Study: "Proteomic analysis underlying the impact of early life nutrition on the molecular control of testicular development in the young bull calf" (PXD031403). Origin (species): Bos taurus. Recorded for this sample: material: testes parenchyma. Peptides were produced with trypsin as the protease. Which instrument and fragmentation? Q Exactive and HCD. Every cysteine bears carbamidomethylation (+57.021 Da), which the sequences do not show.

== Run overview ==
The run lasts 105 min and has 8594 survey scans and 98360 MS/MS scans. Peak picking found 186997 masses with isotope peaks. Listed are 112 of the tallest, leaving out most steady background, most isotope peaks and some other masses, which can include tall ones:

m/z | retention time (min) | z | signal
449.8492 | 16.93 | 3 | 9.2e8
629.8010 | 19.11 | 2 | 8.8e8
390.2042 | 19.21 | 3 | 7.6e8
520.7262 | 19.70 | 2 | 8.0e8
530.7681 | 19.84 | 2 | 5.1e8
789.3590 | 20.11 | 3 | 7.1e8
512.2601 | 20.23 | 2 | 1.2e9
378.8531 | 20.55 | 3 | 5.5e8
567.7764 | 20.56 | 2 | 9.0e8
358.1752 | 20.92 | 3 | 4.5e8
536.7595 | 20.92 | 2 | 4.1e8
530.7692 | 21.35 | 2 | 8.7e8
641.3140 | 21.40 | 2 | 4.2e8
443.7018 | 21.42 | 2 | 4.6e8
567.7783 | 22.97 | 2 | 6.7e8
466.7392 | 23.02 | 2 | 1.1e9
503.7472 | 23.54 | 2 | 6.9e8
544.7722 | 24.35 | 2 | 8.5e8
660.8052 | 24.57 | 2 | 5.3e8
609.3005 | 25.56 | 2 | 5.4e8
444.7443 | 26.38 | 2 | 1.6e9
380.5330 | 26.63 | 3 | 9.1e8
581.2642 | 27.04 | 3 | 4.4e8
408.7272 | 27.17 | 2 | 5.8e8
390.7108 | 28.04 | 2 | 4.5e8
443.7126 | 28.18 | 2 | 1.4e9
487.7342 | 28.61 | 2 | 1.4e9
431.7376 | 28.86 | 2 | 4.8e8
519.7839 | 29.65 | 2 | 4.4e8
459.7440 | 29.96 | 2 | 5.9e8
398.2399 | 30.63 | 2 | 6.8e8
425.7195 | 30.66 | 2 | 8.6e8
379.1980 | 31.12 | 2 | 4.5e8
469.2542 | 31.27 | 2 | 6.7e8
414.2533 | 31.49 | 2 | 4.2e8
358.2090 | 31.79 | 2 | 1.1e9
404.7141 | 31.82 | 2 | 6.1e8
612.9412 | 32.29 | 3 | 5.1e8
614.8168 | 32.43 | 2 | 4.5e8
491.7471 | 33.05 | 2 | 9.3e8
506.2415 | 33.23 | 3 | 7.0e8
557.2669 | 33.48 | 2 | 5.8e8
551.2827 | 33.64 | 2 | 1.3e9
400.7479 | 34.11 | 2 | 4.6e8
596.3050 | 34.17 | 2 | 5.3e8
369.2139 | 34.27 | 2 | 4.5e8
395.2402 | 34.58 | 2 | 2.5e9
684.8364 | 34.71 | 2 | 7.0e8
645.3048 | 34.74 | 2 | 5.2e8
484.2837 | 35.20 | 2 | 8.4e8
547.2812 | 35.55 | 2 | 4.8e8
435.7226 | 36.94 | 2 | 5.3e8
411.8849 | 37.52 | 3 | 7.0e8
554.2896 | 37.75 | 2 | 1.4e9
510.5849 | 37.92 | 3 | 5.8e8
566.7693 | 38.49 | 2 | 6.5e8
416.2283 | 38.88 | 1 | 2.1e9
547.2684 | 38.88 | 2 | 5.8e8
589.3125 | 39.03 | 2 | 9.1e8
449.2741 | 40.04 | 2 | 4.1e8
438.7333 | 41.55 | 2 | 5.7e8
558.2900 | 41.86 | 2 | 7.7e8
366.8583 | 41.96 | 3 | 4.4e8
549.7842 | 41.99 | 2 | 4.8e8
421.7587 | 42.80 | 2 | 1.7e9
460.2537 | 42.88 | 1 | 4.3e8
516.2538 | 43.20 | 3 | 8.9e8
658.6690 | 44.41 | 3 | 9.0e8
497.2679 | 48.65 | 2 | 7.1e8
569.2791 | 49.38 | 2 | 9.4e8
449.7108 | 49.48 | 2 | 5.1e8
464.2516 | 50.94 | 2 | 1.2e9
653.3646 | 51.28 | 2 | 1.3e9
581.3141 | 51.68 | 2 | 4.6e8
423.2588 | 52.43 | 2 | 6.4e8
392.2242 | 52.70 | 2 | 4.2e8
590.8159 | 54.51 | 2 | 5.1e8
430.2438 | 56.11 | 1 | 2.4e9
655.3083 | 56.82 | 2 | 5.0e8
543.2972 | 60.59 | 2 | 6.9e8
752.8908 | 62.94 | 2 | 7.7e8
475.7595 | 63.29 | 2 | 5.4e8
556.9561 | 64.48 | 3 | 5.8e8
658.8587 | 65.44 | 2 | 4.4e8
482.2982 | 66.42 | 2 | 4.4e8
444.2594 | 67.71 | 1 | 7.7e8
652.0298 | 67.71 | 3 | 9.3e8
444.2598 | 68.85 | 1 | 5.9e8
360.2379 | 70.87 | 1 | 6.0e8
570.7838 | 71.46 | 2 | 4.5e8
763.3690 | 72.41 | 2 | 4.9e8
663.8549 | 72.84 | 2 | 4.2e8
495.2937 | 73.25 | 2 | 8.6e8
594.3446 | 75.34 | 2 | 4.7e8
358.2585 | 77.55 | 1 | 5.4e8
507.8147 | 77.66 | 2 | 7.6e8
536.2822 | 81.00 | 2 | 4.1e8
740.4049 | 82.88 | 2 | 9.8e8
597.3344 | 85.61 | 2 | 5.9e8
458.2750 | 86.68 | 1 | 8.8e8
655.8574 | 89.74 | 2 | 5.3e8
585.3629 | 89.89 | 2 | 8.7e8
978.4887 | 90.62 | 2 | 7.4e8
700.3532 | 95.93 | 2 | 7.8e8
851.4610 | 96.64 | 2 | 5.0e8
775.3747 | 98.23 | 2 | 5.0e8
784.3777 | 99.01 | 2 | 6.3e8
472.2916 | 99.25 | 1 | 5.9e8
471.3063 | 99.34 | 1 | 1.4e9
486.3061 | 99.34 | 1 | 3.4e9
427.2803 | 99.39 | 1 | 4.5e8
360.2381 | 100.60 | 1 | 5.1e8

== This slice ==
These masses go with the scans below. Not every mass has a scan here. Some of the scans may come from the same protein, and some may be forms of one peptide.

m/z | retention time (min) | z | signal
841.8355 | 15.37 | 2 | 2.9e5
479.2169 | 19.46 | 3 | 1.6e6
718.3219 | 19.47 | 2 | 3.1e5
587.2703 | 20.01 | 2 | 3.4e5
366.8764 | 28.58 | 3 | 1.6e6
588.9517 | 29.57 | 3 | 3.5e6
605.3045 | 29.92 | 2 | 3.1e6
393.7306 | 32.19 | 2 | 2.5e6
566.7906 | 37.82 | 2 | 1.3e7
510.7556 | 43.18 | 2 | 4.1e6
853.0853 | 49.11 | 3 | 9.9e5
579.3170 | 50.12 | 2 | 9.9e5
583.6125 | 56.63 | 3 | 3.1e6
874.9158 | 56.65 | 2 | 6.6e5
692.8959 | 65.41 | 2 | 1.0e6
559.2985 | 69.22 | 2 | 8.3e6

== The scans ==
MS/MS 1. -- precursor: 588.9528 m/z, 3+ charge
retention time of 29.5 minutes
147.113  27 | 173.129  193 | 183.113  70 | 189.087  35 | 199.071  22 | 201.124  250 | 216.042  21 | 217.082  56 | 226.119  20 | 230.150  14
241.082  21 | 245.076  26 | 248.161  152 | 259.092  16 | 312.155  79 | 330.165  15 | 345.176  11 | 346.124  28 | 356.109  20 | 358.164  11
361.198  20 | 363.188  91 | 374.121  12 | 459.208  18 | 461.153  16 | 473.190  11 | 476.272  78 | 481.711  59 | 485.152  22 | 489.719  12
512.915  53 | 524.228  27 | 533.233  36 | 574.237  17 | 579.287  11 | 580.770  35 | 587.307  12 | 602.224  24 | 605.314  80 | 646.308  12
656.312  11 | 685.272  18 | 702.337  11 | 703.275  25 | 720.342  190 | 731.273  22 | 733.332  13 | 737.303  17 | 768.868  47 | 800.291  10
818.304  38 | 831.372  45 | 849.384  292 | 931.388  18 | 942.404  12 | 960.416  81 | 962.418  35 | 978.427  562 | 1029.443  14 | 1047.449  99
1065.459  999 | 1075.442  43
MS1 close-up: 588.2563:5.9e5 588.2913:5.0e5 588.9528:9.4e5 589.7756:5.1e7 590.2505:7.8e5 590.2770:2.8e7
Candidate peptides:
- EVPQAQHLESPGEESK, probability 90%
Source protein: Small ribosomal subunit protein mS23 (MRPS23, A0A3Q1M7M3)
Annotated peaks: a2 at 201.124 | y13++ at 720.342 | y3 at 363.188 | y14+++ at 512.915 | y14++ at 768.868 | y1 at 147.113 | y7 at 733.332 | y6 at 646.308 | y3-H2O at 345.176 | y7-H2O++ at 358.164 | y12++ at 656.312
Further peaks fit a co-eluting peptide: ISEEDELDTK [z=2] - y2 at 248.161 | b3 at 330.165 | b4 at 459.208 | y4 at 476.272 | b5 at 574.237 | y5 at 605.314 | b6 at 703.275 | y7 at 849.384 | b8 at 931.388 | y8 at 978.427 | y9 at 1065.459

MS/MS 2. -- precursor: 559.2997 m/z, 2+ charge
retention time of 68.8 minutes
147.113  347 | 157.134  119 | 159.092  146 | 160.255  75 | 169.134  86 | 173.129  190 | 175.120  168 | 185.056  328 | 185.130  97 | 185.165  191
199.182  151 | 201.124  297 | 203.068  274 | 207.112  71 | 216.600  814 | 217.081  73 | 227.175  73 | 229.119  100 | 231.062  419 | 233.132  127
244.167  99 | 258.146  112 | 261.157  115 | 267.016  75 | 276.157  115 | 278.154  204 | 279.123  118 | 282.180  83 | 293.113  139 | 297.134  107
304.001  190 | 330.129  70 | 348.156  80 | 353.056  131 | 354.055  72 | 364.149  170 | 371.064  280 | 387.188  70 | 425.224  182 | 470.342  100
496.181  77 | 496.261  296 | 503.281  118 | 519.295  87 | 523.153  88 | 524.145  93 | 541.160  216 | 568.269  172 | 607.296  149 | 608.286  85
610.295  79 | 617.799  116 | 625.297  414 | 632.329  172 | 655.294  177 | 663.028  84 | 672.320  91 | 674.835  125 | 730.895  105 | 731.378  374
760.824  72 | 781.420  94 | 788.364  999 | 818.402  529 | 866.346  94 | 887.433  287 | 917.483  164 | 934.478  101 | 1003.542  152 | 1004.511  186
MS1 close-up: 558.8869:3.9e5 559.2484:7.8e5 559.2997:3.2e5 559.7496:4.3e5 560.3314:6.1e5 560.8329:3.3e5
Candidate peptides:
- LSVWEEINK, probability 99%
Source protein: Monocarboxylate transporter 2 (SLC16A7, Q2EF45)
Annotated peaks: y6 at 818.402 | y1 at 147.113 | b2 at 201.124 | a2 at 173.129 | y8 at 1004.511 | y5 at 632.329 | y7 at 917.483 | imm(W) at 159.092 | y4 at 503.281 | y2 at 261.157 | b3-H2O at 282.180
Further peaks fit a co-eluting peptide: DDVYEAFMK [z=2] - b2 at 231.062 | y2 at 278.154 | b3 at 330.129 | y3 at 425.224 | y4 at 496.261 | y6 at 788.364 | y7 at 887.433

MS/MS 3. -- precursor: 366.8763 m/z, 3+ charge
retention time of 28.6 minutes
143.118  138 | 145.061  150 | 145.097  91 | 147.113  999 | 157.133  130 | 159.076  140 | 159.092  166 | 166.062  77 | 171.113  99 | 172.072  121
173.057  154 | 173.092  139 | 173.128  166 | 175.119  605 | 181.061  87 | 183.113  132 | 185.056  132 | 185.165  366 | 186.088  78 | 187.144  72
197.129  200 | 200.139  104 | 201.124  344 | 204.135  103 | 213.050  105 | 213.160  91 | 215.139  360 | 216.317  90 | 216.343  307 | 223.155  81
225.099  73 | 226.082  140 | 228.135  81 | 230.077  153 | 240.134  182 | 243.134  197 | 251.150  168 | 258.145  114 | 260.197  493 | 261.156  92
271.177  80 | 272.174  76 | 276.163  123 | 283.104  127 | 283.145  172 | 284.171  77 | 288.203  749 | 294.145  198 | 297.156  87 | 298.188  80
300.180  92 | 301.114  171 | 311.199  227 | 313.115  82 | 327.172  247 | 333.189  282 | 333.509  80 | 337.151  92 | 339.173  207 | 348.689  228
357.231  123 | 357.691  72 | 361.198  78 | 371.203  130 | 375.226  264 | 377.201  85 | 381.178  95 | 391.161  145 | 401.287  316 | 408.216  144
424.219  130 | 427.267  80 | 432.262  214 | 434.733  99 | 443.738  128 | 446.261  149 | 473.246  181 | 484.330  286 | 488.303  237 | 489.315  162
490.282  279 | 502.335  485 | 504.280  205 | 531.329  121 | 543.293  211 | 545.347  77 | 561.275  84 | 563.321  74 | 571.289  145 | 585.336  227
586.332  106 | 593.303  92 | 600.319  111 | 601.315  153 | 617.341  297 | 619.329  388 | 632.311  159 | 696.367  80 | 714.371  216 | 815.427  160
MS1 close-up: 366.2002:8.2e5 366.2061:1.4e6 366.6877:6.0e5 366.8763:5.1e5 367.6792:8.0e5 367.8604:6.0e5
Candidate peptides:
- VLATETLSHK, probability 99%
Source protein: RNA ligase 1 (RLIG1, Q2KJ69)
Annotated peaks: y1 at 147.113 | a2 at 185.165 | y6-H2O++ at 348.689 | y5 at 585.336 | y6 at 714.371 | y7 at 815.427 | y7++ at 408.216 | y3 at 371.203 | y8++ at 443.738 | y8-H2O++ at 434.733 | b2 at 213.160 | y6-H2O at 696.367 | parent-NH3+++ at 361.198 | y2 at 284.171 | y6++ at 357.691

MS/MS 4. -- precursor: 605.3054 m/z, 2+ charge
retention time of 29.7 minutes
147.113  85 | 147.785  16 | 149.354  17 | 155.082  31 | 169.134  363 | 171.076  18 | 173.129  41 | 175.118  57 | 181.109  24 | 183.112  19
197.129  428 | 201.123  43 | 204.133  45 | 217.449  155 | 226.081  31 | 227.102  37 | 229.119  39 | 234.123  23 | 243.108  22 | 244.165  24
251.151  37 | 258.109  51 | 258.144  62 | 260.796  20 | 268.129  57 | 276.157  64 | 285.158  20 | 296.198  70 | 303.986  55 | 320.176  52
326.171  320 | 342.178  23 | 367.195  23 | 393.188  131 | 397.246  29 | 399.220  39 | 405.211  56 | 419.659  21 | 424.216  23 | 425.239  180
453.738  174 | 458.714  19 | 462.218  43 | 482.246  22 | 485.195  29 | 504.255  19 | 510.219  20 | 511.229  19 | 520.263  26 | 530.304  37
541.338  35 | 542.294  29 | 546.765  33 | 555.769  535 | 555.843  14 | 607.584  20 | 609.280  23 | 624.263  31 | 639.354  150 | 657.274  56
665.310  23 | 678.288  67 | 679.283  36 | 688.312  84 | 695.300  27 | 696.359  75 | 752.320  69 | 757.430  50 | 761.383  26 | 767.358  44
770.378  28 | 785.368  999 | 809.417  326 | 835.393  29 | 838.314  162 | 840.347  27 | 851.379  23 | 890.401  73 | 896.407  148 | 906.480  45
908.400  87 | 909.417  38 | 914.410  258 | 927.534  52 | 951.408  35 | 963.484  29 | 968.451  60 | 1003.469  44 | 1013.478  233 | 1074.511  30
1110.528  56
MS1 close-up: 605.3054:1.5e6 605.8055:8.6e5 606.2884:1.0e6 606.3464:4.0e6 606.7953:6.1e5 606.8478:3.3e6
Candidate peptides:
- VPVEPPEGEEK, probability 99%
Source protein: Chromodomain-helicase-DNA-binding protein 4 (CHD4, F1N3F6)
Annotated peaks: y7 at 785.368 | y10++ at 555.769 | b2 at 197.129 | a2 at 169.134 | int PVE at 326.171 | y8 at 914.410 | y9 at 1013.478 | b4 at 425.239 | y8-H2O at 896.407 | y7++ at 393.188 | y1 at 147.113 | y6 at 688.312 | b3 at 296.198 | y2 at 276.157 | y2-H2O at 258.144 | y10 at 1110.528 | y7-H2O at 767.358 | int VE-CO at 201.123 | y4 at 462.218 | int VE at 229.119 | int EP at 227.102 | y10-H2O++ at 546.765 | a4 at 397.246 | int PPEGE at 510.219
Further peaks fit a co-eluting peptide: EGALCEENMR [z=2] - y1 at 175.118 | b3 at 258.109 | y5 at 678.288 | y6 at 838.314 | y7 at 951.408

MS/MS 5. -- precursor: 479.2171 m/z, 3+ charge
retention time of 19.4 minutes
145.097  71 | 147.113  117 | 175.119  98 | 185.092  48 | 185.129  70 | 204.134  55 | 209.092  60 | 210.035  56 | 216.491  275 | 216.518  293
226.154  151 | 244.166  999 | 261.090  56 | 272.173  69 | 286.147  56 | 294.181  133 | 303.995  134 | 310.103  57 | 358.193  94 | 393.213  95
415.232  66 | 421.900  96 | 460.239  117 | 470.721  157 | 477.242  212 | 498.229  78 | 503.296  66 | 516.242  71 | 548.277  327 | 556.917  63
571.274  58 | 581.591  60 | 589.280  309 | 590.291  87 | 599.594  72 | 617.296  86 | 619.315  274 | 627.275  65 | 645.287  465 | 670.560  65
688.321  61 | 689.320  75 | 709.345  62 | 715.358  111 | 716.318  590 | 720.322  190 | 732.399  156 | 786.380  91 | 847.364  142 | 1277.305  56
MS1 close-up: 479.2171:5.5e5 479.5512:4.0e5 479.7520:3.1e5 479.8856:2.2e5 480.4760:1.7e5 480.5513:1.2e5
Candidate peptides:
- ERTEEAMETDPK, probability 99%
Source protein: Chromodomain-helicase-DNA-binding protein 4 (CHD4, F1N3F6)
Annotated peaks: y2 at 244.166 | b6 at 716.318 | b5 at 645.287 | y5 at 589.280 | y6 at 720.322 | y2-H2O at 226.154 | b7 at 847.364 | y1 at 147.113 | y4 at 460.239 | b4-H2O at 498.229 | b4 at 516.242 | b5-H2O at 627.275 | a6 at 688.321 | y5-H2O at 571.274 | int ME at 261.090 | b2 at 286.147

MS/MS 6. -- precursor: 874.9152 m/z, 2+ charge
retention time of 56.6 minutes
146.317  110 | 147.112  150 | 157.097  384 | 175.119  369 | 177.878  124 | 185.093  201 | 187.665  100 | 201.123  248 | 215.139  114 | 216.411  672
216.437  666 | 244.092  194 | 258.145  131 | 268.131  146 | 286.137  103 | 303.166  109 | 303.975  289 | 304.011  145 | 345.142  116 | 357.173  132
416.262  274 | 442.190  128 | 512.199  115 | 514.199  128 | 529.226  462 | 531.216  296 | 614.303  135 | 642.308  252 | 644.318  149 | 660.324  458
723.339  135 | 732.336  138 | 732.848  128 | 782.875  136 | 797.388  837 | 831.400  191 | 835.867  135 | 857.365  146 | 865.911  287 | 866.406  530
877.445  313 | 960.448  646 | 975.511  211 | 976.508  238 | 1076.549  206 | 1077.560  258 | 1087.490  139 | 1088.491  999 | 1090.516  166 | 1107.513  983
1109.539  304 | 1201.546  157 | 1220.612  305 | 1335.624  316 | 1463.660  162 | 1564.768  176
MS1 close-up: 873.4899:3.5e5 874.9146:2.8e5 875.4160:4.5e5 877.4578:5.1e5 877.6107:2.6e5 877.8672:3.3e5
Candidate peptides:
- SPTQDIFYHEDQIR, probability 99%
Source protein: Small ribosomal subunit protein mS23 (MRPS23, A0A3Q1M7M3)
Annotated peaks: y8 at 1107.513 | y6 at 797.388 | y7 at 960.448 | parent-NH3++ at 866.406 | b5 at 529.226 | y5 at 660.324 | a2 at 157.097 | y1 at 175.119 | y10 at 1335.624 | y9 at 1220.612 | parent-H2O++ at 865.911 | y3 at 416.262 | b6 at 642.308 | b2 at 185.093 | int QD at 244.092 | y13++ at 831.400 | y12 at 1564.768 | y8-NH3 at 1090.516 | b3-H2O at 268.131 | y11++ at 732.336 | y12++ at 782.875 | y11-H2O++ at 723.339 | a3 at 258.145 | int PTQD at 442.190 | int TQD at 345.142 | b5-NH3 at 512.199 | b3 at 286.137

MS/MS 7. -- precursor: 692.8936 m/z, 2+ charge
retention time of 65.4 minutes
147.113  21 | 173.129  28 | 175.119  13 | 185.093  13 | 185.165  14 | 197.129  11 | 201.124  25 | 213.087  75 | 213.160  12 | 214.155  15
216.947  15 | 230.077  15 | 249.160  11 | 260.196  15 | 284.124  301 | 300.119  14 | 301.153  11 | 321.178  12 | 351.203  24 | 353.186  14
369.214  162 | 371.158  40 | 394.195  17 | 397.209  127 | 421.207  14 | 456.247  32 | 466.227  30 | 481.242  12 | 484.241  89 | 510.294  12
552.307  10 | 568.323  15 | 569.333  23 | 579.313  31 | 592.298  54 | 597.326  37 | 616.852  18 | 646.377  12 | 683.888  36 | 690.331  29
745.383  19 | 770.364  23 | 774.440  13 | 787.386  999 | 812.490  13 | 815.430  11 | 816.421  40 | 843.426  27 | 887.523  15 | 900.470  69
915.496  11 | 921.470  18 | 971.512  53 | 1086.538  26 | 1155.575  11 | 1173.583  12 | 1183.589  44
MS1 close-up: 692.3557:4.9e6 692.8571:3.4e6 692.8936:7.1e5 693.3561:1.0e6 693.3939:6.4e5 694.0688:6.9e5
Candidate peptides:
- QLQQLQTLGDIK, probability 90%
Source protein: Dystonin (DST, A0AAA9SCC2)
Annotated peaks: parent-H2O++ at 683.888 | y1 at 147.113 | y2 at 260.196 | y8 at 887.523 | a2 at 214.155 | b3-NH3 at 353.186 | y7 at 774.440 | b4-NH3 at 481.242 | y6 at 646.377

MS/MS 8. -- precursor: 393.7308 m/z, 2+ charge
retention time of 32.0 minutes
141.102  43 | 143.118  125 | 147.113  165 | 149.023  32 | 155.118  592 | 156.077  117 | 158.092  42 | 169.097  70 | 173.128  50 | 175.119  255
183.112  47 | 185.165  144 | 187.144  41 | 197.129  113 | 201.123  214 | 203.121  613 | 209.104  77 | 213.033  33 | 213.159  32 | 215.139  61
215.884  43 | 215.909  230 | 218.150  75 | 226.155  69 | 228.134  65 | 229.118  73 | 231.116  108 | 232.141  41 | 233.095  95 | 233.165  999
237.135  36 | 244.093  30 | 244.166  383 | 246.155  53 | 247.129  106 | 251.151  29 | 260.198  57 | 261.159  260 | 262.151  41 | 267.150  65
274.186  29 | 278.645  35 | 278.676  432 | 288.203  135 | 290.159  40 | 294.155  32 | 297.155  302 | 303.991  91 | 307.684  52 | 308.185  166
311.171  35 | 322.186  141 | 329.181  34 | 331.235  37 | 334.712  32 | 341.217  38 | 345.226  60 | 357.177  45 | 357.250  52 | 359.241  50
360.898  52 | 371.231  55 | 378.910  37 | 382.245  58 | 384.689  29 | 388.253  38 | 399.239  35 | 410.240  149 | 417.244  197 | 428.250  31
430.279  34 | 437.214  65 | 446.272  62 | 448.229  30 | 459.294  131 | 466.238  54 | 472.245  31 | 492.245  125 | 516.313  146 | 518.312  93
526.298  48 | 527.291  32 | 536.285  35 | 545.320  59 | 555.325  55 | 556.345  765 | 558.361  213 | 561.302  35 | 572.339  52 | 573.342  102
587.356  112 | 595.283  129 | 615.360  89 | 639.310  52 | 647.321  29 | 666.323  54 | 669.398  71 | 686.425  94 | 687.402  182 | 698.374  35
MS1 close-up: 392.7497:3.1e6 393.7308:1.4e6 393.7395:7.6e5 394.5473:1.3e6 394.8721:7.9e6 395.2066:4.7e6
Candidate peptides:
- VMPAQLK, probability 60%
Source protein: 26S proteasome non-ATPase regulatory subunit 1 (PSMD1, A0AAA9TQK0), if the peptide is right
Annotated peaks: y5 at 556.345 | a2 at 203.121 | y5++ at 278.676 | int PAQ at 297.155 | y1 at 147.113 | int PAQL at 410.240 | y4 at 459.294 | b2 at 231.116 | y2 at 260.198 | y3-NH3 at 371.231 | y3 at 388.253
Further peaks fit a co-eluting peptide: HAVTGEAVELR [z=3] - y1 at 175.119 | b2 at 209.104 | y2 at 288.203 | y3 at 417.244 | b5 at 466.238 | y4 at 516.313 | b6 at 595.283 | b7 at 666.323

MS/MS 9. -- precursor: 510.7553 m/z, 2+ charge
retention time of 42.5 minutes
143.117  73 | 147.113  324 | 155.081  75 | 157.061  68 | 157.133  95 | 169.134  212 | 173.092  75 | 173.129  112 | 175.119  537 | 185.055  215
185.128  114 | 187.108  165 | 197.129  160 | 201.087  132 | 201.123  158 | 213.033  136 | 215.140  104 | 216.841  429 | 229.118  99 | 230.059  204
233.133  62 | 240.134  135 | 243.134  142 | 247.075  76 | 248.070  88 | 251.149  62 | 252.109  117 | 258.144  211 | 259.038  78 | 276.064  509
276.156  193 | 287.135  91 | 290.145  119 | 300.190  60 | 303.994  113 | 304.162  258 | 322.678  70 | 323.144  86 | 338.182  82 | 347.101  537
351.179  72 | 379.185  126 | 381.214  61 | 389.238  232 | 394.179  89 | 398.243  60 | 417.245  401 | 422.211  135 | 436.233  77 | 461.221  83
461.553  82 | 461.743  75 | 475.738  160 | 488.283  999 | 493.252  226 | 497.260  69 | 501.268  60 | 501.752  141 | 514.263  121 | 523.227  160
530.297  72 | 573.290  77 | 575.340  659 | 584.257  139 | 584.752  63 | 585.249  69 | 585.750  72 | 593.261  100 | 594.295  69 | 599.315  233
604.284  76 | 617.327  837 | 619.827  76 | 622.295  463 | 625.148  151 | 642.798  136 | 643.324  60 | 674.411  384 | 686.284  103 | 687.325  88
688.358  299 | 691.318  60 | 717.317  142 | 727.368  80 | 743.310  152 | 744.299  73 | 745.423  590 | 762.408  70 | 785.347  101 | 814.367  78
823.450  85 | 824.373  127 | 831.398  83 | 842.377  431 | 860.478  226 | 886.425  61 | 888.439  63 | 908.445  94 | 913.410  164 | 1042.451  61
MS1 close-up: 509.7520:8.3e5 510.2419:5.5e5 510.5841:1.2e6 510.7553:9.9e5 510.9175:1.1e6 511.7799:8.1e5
Candidate peptides:
- CDAVSVLEK, probability 99%
Source protein: Dynein light intermediate chain (DYNC1LI2, A0AAA9TTF2)
Annotated peaks: y5 at 575.340 | b3 at 347.101 | b2 at 276.064 | y6 at 674.411 | y1 at 147.113 | y3 at 389.238 | y8 at 860.478 | y2-H2O at 258.144 | y2 at 276.156 | parent-H2O++ at 501.752 | a2 at 248.070 | int SVL at 300.190
Further peaks fit a co-eluting peptide: VGGHAAEYGAEALER [z=3] - y1 at 175.119 | y2 at 304.162 | b4 at 351.179 | y3 at 417.245 | y4 at 488.283 | b6 at 493.252 | y5 at 617.327 | b7 at 622.295 | y6 at 688.358 | b9 at 842.377 | y8 at 908.445 | b10 at 913.410

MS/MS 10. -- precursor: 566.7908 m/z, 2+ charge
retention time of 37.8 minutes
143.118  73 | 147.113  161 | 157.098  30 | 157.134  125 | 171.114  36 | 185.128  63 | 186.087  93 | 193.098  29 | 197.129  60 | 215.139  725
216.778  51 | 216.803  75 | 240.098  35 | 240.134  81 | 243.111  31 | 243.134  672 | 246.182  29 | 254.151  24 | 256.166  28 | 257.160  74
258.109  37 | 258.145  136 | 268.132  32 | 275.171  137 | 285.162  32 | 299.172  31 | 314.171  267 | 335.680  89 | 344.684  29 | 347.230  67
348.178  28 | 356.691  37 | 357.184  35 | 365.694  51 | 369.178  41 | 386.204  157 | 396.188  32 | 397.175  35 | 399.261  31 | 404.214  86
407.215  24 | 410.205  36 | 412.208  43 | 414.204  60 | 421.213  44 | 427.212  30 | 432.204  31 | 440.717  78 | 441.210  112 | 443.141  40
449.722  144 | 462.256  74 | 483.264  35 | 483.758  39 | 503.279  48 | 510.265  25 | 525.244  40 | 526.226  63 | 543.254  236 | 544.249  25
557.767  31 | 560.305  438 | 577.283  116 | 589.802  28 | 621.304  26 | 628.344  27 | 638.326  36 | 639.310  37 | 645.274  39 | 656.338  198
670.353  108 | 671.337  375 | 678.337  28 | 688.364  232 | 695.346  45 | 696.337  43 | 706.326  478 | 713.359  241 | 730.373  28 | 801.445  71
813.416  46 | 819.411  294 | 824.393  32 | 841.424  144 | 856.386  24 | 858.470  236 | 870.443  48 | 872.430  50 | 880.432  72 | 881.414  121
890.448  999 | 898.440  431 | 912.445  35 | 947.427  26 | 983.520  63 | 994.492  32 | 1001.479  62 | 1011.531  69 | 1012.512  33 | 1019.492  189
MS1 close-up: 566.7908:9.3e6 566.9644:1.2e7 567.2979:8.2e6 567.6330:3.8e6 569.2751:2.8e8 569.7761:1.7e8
Candidate peptides:
- LEAIEDDTVK, probability 99%
Source protein: Ubiquitin carboxyl-terminal hydrolase 14 (USP14, Q0IIF7)
Annotated peaks: y8 at 890.448 | a2 at 215.139 | b2 at 243.134 | y6 at 706.326 | y7 at 819.411 | b3 at 314.171 | y9 at 1019.492 | y1 at 147.113 | int AI-CO at 157.134 | y5 at 577.283 | y4 at 462.256 | y3 at 347.230 | int AI at 185.128 | y9-H2O at 1001.479 | y8-H2O at 872.430 | y7++ at 410.205 | y2 at 246.182
Further peaks fit a co-eluting peptide: QREELGQGLQGVEQK [z=3] - y2 at 275.171 | y3 at 404.214 | y4 at 503.279 | b4 at 543.254 | y5 at 560.305 | b5 at 656.338 | y6 at 688.364 | b6 at 713.359 | y7 at 801.445 | y8 at 858.470 | b8 at 898.440

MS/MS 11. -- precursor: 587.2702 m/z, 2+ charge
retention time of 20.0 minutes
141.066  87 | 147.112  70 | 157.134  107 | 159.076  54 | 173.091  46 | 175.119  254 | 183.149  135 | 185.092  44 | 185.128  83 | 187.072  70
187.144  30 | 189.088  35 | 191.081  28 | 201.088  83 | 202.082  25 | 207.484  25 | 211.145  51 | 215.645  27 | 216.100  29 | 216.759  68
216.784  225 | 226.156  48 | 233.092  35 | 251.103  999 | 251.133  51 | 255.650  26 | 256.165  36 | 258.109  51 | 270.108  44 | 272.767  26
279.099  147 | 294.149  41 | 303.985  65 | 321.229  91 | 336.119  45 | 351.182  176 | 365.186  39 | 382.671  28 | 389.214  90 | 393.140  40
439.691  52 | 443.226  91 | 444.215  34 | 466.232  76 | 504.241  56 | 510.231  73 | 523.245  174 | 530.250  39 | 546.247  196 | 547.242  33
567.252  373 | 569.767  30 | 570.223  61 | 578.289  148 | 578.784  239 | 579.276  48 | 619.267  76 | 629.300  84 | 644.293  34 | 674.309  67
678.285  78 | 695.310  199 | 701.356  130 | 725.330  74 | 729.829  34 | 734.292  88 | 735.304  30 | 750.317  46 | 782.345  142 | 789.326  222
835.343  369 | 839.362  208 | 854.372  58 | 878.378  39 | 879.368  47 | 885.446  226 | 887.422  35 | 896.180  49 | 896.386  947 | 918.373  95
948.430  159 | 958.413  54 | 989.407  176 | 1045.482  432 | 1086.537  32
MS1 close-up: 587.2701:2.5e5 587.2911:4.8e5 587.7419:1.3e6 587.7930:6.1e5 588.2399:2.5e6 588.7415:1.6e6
Candidate peptides:
- ALAEDQPNCR, probability 90%
Source protein: D-ribitol-5-phosphate cytidylyltransferase (CRPPA, E1BCH6)
Annotated peaks: y1 at 175.119 | y6 at 789.326 | y4 at 546.247 | y8 at 989.407 | a2 at 157.134 | y7 at 918.373 | b2 at 185.128 | y5 at 674.309 | b3 at 256.165
Further peaks fit a co-eluting peptide: KPITDDDVDR [z=2] - b2 at 226.156 | y3 at 389.214 | y4 at 504.241 | y5 at 619.267 | y6 at 734.292 | y7 at 835.343 | y8 at 948.430 | y9 at 1045.482

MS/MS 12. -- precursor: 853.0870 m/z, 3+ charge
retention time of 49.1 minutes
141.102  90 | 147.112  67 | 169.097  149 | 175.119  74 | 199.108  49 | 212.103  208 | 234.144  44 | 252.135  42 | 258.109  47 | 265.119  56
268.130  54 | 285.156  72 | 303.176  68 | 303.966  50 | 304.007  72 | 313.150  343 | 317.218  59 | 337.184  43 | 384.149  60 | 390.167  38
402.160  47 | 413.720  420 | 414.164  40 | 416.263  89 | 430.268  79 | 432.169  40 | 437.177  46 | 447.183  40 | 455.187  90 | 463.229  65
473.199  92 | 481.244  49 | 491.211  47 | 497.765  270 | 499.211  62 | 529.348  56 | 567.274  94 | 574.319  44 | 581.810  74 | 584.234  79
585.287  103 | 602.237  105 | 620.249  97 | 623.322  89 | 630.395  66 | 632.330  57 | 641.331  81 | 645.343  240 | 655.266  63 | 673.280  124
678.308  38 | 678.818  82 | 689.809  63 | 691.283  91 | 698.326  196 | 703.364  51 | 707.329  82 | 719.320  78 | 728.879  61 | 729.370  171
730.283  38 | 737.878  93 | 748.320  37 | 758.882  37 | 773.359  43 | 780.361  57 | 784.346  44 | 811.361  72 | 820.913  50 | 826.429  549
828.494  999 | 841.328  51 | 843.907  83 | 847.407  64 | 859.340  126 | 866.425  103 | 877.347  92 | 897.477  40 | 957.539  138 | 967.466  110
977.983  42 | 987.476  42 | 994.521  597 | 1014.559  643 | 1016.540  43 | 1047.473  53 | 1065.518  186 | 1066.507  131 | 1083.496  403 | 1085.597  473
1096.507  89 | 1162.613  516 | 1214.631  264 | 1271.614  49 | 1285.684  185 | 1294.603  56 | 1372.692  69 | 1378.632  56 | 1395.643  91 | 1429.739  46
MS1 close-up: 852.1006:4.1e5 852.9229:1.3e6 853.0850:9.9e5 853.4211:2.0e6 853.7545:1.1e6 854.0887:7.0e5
Candidate peptides:
- TPTPSTPGDTQPNTPAPAPPAEDGIK, probability 90%
Source protein: Chromodomain-helicase-DNA-binding protein 4 (CHD4, F1N3F6)
Annotated peaks: y10 at 994.521 | y8 at 826.429 | y12 at 1162.613 | y8++ at 413.720 | b11 at 1083.496 | int PNT at 313.150 | y10++ at 497.765 | y7 at 729.370 | b6 at 585.287 | b6-H2O at 567.274 | y15++ at 737.878 | b14 at 1395.643 | y13-H2O++ at 623.322 | y17-NH3++ at 843.907 | y12++ at 581.810 | y1 at 147.112 | parent-NH3+++ at 847.407 | y15-H2O++ at 728.879 | y3 at 317.218 | y6 at 632.330 | b14-NH3 at 1378.632 | b13 at 1294.603 | b2 at 199.108 | int PNTPA at 481.244 | int GDTQ at 402.160 | y20-H2O++ at 977.983 | y9 at 897.477
Further peaks fit a co-eluting peptide: EYGPYETYEGSPVSK [z=2] - y2 at 234.144 | y4 at 430.268 | y6 at 574.319 | y7 at 703.364 | y8 at 866.425

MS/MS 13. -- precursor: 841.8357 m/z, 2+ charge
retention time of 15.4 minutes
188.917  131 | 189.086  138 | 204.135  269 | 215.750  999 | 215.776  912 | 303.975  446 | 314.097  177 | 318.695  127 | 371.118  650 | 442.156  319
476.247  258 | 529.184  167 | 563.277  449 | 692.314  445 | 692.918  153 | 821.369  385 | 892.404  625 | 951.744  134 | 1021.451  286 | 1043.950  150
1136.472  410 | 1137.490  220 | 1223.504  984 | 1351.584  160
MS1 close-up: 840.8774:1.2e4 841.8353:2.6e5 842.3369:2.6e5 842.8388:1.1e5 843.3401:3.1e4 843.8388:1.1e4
Candidate peptides:
- ESDGASDEAEESGSQGK, probability 99%
Source protein: Protein phosphatase 1B (PPM1B, O62830)
Annotated peaks: y12 at 1223.504 | b4-H2O at 371.118 | y9 at 892.404 | y6 at 563.277 | y7 at 692.314 | y11 at 1136.472 | y8 at 821.369 | b5-H2O at 442.156 | y10 at 1021.451 | y2 at 204.135 | y5 at 476.247 | b3-H2O at 314.097 | b6-H2O at 529.184 | y14 at 1351.584 | a2 at 189.086

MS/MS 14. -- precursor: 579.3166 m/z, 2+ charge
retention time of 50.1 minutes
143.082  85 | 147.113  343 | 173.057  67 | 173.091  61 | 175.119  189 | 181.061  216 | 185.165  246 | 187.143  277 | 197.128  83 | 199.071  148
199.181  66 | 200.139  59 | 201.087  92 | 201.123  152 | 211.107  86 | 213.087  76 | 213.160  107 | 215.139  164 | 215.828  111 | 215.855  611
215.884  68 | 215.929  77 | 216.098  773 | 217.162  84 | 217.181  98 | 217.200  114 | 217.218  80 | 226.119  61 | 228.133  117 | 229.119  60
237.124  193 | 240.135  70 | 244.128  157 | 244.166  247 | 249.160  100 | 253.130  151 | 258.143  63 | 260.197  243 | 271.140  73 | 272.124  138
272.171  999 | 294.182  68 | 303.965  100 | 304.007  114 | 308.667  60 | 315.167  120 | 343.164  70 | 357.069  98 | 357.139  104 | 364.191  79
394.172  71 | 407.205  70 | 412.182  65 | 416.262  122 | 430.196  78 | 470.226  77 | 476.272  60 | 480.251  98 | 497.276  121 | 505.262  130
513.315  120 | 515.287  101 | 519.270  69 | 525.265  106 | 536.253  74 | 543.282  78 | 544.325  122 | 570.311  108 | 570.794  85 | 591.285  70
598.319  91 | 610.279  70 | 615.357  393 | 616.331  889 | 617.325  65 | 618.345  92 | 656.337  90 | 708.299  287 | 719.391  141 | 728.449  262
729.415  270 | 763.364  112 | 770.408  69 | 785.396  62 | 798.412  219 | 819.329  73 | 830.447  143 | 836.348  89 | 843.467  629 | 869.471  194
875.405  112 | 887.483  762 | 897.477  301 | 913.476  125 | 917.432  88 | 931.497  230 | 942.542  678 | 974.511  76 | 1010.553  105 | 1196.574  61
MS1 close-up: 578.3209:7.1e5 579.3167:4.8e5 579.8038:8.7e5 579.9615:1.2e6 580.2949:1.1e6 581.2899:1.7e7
Candidate peptides:
- SQVDLAQGLAR, probability 99%
Source protein: Dystonin (DST, A0AAA9SCC2)
Annotated peaks: b2 at 216.098 | y9 at 942.542 | y8 at 843.467 | y6 at 615.357 | y7 at 728.449 | y1 at 175.119 | b2-NH3 at 199.071 | y4 at 416.262 | y5 at 544.325 | b3 at 315.167 | parent-H2O++ at 570.311 | b5-H2O at 525.265 | a5 at 515.287 | y6-NH3 at 598.319 | parent-NH3++ at 570.794 | b4 at 430.196 | b5 at 543.282 | int QVD at 343.164 | b4-H2O at 412.182
Further peaks fit a co-eluting peptide: DGVGTLPGSDLK [z=2] - y1 at 147.113 | b2 at 173.057 | y2 at 260.197 | b3 at 272.124 | y6 at 616.331 | y7 at 729.415 | y9 at 887.483

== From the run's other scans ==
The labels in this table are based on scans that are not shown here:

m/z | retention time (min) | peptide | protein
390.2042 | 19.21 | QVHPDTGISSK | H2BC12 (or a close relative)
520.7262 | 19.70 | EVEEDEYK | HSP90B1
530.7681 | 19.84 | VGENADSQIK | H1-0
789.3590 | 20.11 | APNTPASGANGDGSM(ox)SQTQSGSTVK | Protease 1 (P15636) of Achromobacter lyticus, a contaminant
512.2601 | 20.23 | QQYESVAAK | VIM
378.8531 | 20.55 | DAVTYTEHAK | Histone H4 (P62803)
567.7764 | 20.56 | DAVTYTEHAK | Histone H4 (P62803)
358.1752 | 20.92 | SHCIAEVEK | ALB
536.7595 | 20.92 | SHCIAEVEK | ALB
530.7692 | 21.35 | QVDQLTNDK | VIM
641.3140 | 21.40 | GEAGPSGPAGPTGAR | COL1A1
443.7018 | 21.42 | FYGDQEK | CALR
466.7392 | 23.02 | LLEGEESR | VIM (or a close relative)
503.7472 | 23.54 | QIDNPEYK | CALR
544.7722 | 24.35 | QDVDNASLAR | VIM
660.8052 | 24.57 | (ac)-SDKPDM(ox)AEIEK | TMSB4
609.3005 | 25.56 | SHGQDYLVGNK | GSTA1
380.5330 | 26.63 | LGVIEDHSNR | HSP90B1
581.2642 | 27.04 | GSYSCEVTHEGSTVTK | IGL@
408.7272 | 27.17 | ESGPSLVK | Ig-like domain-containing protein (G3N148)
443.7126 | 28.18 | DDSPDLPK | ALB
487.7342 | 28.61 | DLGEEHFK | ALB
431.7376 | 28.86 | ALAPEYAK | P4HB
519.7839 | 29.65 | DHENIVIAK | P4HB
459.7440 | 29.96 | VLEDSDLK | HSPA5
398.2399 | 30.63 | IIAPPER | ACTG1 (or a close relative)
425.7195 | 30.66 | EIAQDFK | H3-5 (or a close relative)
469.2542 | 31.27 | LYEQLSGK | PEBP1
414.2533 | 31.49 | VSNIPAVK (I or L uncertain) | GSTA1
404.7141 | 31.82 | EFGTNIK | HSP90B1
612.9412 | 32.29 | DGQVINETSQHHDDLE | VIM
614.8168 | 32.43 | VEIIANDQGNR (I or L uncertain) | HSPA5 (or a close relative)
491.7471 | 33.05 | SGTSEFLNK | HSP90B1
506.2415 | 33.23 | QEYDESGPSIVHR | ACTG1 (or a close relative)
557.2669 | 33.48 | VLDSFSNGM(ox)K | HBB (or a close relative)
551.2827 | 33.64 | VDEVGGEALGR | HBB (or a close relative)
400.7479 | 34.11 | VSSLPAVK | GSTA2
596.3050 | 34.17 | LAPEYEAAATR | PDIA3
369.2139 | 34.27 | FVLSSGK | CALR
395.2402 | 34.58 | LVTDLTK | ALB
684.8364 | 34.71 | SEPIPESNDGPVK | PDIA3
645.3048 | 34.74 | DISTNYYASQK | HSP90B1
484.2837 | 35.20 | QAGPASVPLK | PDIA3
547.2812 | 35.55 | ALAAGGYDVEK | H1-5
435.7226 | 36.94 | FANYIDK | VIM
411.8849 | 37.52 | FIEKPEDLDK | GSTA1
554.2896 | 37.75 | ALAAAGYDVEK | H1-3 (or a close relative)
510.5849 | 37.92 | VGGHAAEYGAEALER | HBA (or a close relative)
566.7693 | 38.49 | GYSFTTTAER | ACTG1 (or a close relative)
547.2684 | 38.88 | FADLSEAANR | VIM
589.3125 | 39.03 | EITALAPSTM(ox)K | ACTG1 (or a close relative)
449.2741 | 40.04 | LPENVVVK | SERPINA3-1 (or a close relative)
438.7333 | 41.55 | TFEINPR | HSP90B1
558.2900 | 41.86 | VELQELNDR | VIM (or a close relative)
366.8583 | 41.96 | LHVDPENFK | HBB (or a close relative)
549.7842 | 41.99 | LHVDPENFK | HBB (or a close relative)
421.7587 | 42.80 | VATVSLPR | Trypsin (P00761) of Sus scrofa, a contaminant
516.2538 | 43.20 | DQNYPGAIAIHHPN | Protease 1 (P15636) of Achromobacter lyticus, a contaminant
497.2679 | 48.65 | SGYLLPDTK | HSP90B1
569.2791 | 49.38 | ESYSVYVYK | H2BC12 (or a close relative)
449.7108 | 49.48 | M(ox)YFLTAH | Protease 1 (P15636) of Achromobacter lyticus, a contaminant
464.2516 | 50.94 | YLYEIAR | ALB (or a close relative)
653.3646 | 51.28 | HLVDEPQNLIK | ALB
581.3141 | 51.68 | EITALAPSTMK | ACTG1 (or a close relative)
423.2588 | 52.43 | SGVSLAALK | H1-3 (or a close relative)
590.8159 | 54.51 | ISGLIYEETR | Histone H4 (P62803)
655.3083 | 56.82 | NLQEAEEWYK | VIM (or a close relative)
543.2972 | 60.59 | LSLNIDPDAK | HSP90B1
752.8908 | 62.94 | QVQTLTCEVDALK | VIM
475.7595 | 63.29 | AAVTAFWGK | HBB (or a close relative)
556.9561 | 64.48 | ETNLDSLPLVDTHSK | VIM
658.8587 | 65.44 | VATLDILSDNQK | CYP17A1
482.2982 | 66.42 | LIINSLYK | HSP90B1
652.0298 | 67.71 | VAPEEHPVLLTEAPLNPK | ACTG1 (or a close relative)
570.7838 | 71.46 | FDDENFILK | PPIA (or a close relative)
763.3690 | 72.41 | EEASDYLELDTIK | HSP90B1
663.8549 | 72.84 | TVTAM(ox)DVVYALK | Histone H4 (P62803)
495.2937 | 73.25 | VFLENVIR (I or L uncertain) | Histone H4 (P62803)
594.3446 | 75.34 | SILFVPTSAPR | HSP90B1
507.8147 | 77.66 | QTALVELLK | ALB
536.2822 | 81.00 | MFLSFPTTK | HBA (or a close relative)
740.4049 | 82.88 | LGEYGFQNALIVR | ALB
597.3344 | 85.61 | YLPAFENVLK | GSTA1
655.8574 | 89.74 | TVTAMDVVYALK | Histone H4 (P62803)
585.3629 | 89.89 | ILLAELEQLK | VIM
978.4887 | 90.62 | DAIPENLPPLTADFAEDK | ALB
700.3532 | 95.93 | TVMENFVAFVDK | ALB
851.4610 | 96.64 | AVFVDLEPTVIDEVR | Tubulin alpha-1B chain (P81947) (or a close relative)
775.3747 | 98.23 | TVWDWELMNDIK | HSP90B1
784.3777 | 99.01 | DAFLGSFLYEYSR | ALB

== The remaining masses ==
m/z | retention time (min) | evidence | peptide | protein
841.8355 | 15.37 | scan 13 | ESDGASDEAEESGSQGK | PPM1B
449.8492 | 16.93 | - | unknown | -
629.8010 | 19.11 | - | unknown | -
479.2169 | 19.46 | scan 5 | ERTEEAMETDPK | CHD4
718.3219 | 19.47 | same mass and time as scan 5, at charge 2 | ERTEEAMETDPK | CHD4
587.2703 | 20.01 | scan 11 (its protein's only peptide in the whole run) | ALAEDQPNCR | CRPPA (rests on one peptide)
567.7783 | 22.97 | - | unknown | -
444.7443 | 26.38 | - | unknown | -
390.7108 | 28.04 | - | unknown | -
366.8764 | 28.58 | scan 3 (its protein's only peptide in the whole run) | VLATETLSHK | RLIG1 (rests on one peptide)
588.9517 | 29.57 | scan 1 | EVPQAQHLESPGEESK | MRPS23
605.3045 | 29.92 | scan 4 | VPVEPPEGEEK | CHD4
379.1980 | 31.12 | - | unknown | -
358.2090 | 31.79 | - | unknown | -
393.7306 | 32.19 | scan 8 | VMPAQLK (uncertain) | PSMD1, if the peptide is right
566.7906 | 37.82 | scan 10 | LEAIEDDTVK | USP14
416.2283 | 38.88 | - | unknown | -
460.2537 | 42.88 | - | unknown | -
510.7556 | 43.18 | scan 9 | CDAVSVLEK | DYNC1LI2
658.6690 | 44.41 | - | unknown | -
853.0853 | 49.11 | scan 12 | TPTPSTPGDTQPNTPAPAPPAEDGIK | CHD4
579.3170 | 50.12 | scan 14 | SQVDLAQGLAR | DST
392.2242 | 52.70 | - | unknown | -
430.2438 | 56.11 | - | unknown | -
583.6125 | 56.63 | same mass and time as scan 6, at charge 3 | SPTQDIFYHEDQIR | MRPS23
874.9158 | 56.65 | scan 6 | SPTQDIFYHEDQIR | MRPS23
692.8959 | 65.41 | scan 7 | QLQQLQTLGDIK | DST
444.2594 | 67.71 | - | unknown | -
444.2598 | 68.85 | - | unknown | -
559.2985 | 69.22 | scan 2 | LSVWEEINK | SLC16A7
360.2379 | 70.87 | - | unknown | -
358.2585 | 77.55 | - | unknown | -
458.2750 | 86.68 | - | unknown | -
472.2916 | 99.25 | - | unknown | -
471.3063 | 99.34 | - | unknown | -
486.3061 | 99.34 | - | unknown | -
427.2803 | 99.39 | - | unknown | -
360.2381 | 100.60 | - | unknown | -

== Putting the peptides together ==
- Scans 1 and 6: 2 peptides of Small ribosomal subunit protein mS23 (MRPS23, A0A3Q1M7M3). These scans cover residues 67-80 and 179-194 of its 199 residues.
- Scans 4, 5 and 12: 3 peptides of Chromodomain-helicase-DNA-binding protein 4 (CHD4, F1N3F6). These scans cover residues 1568-1593, 1635-1645 and 1653-1664 of its 1940 residues.
- Scans 7 and 14: 2 peptides of Dystonin (DST, A0AAA9SCC2). These scans cover residues 1631-1642 and 5198-5208 of its 7665 residues.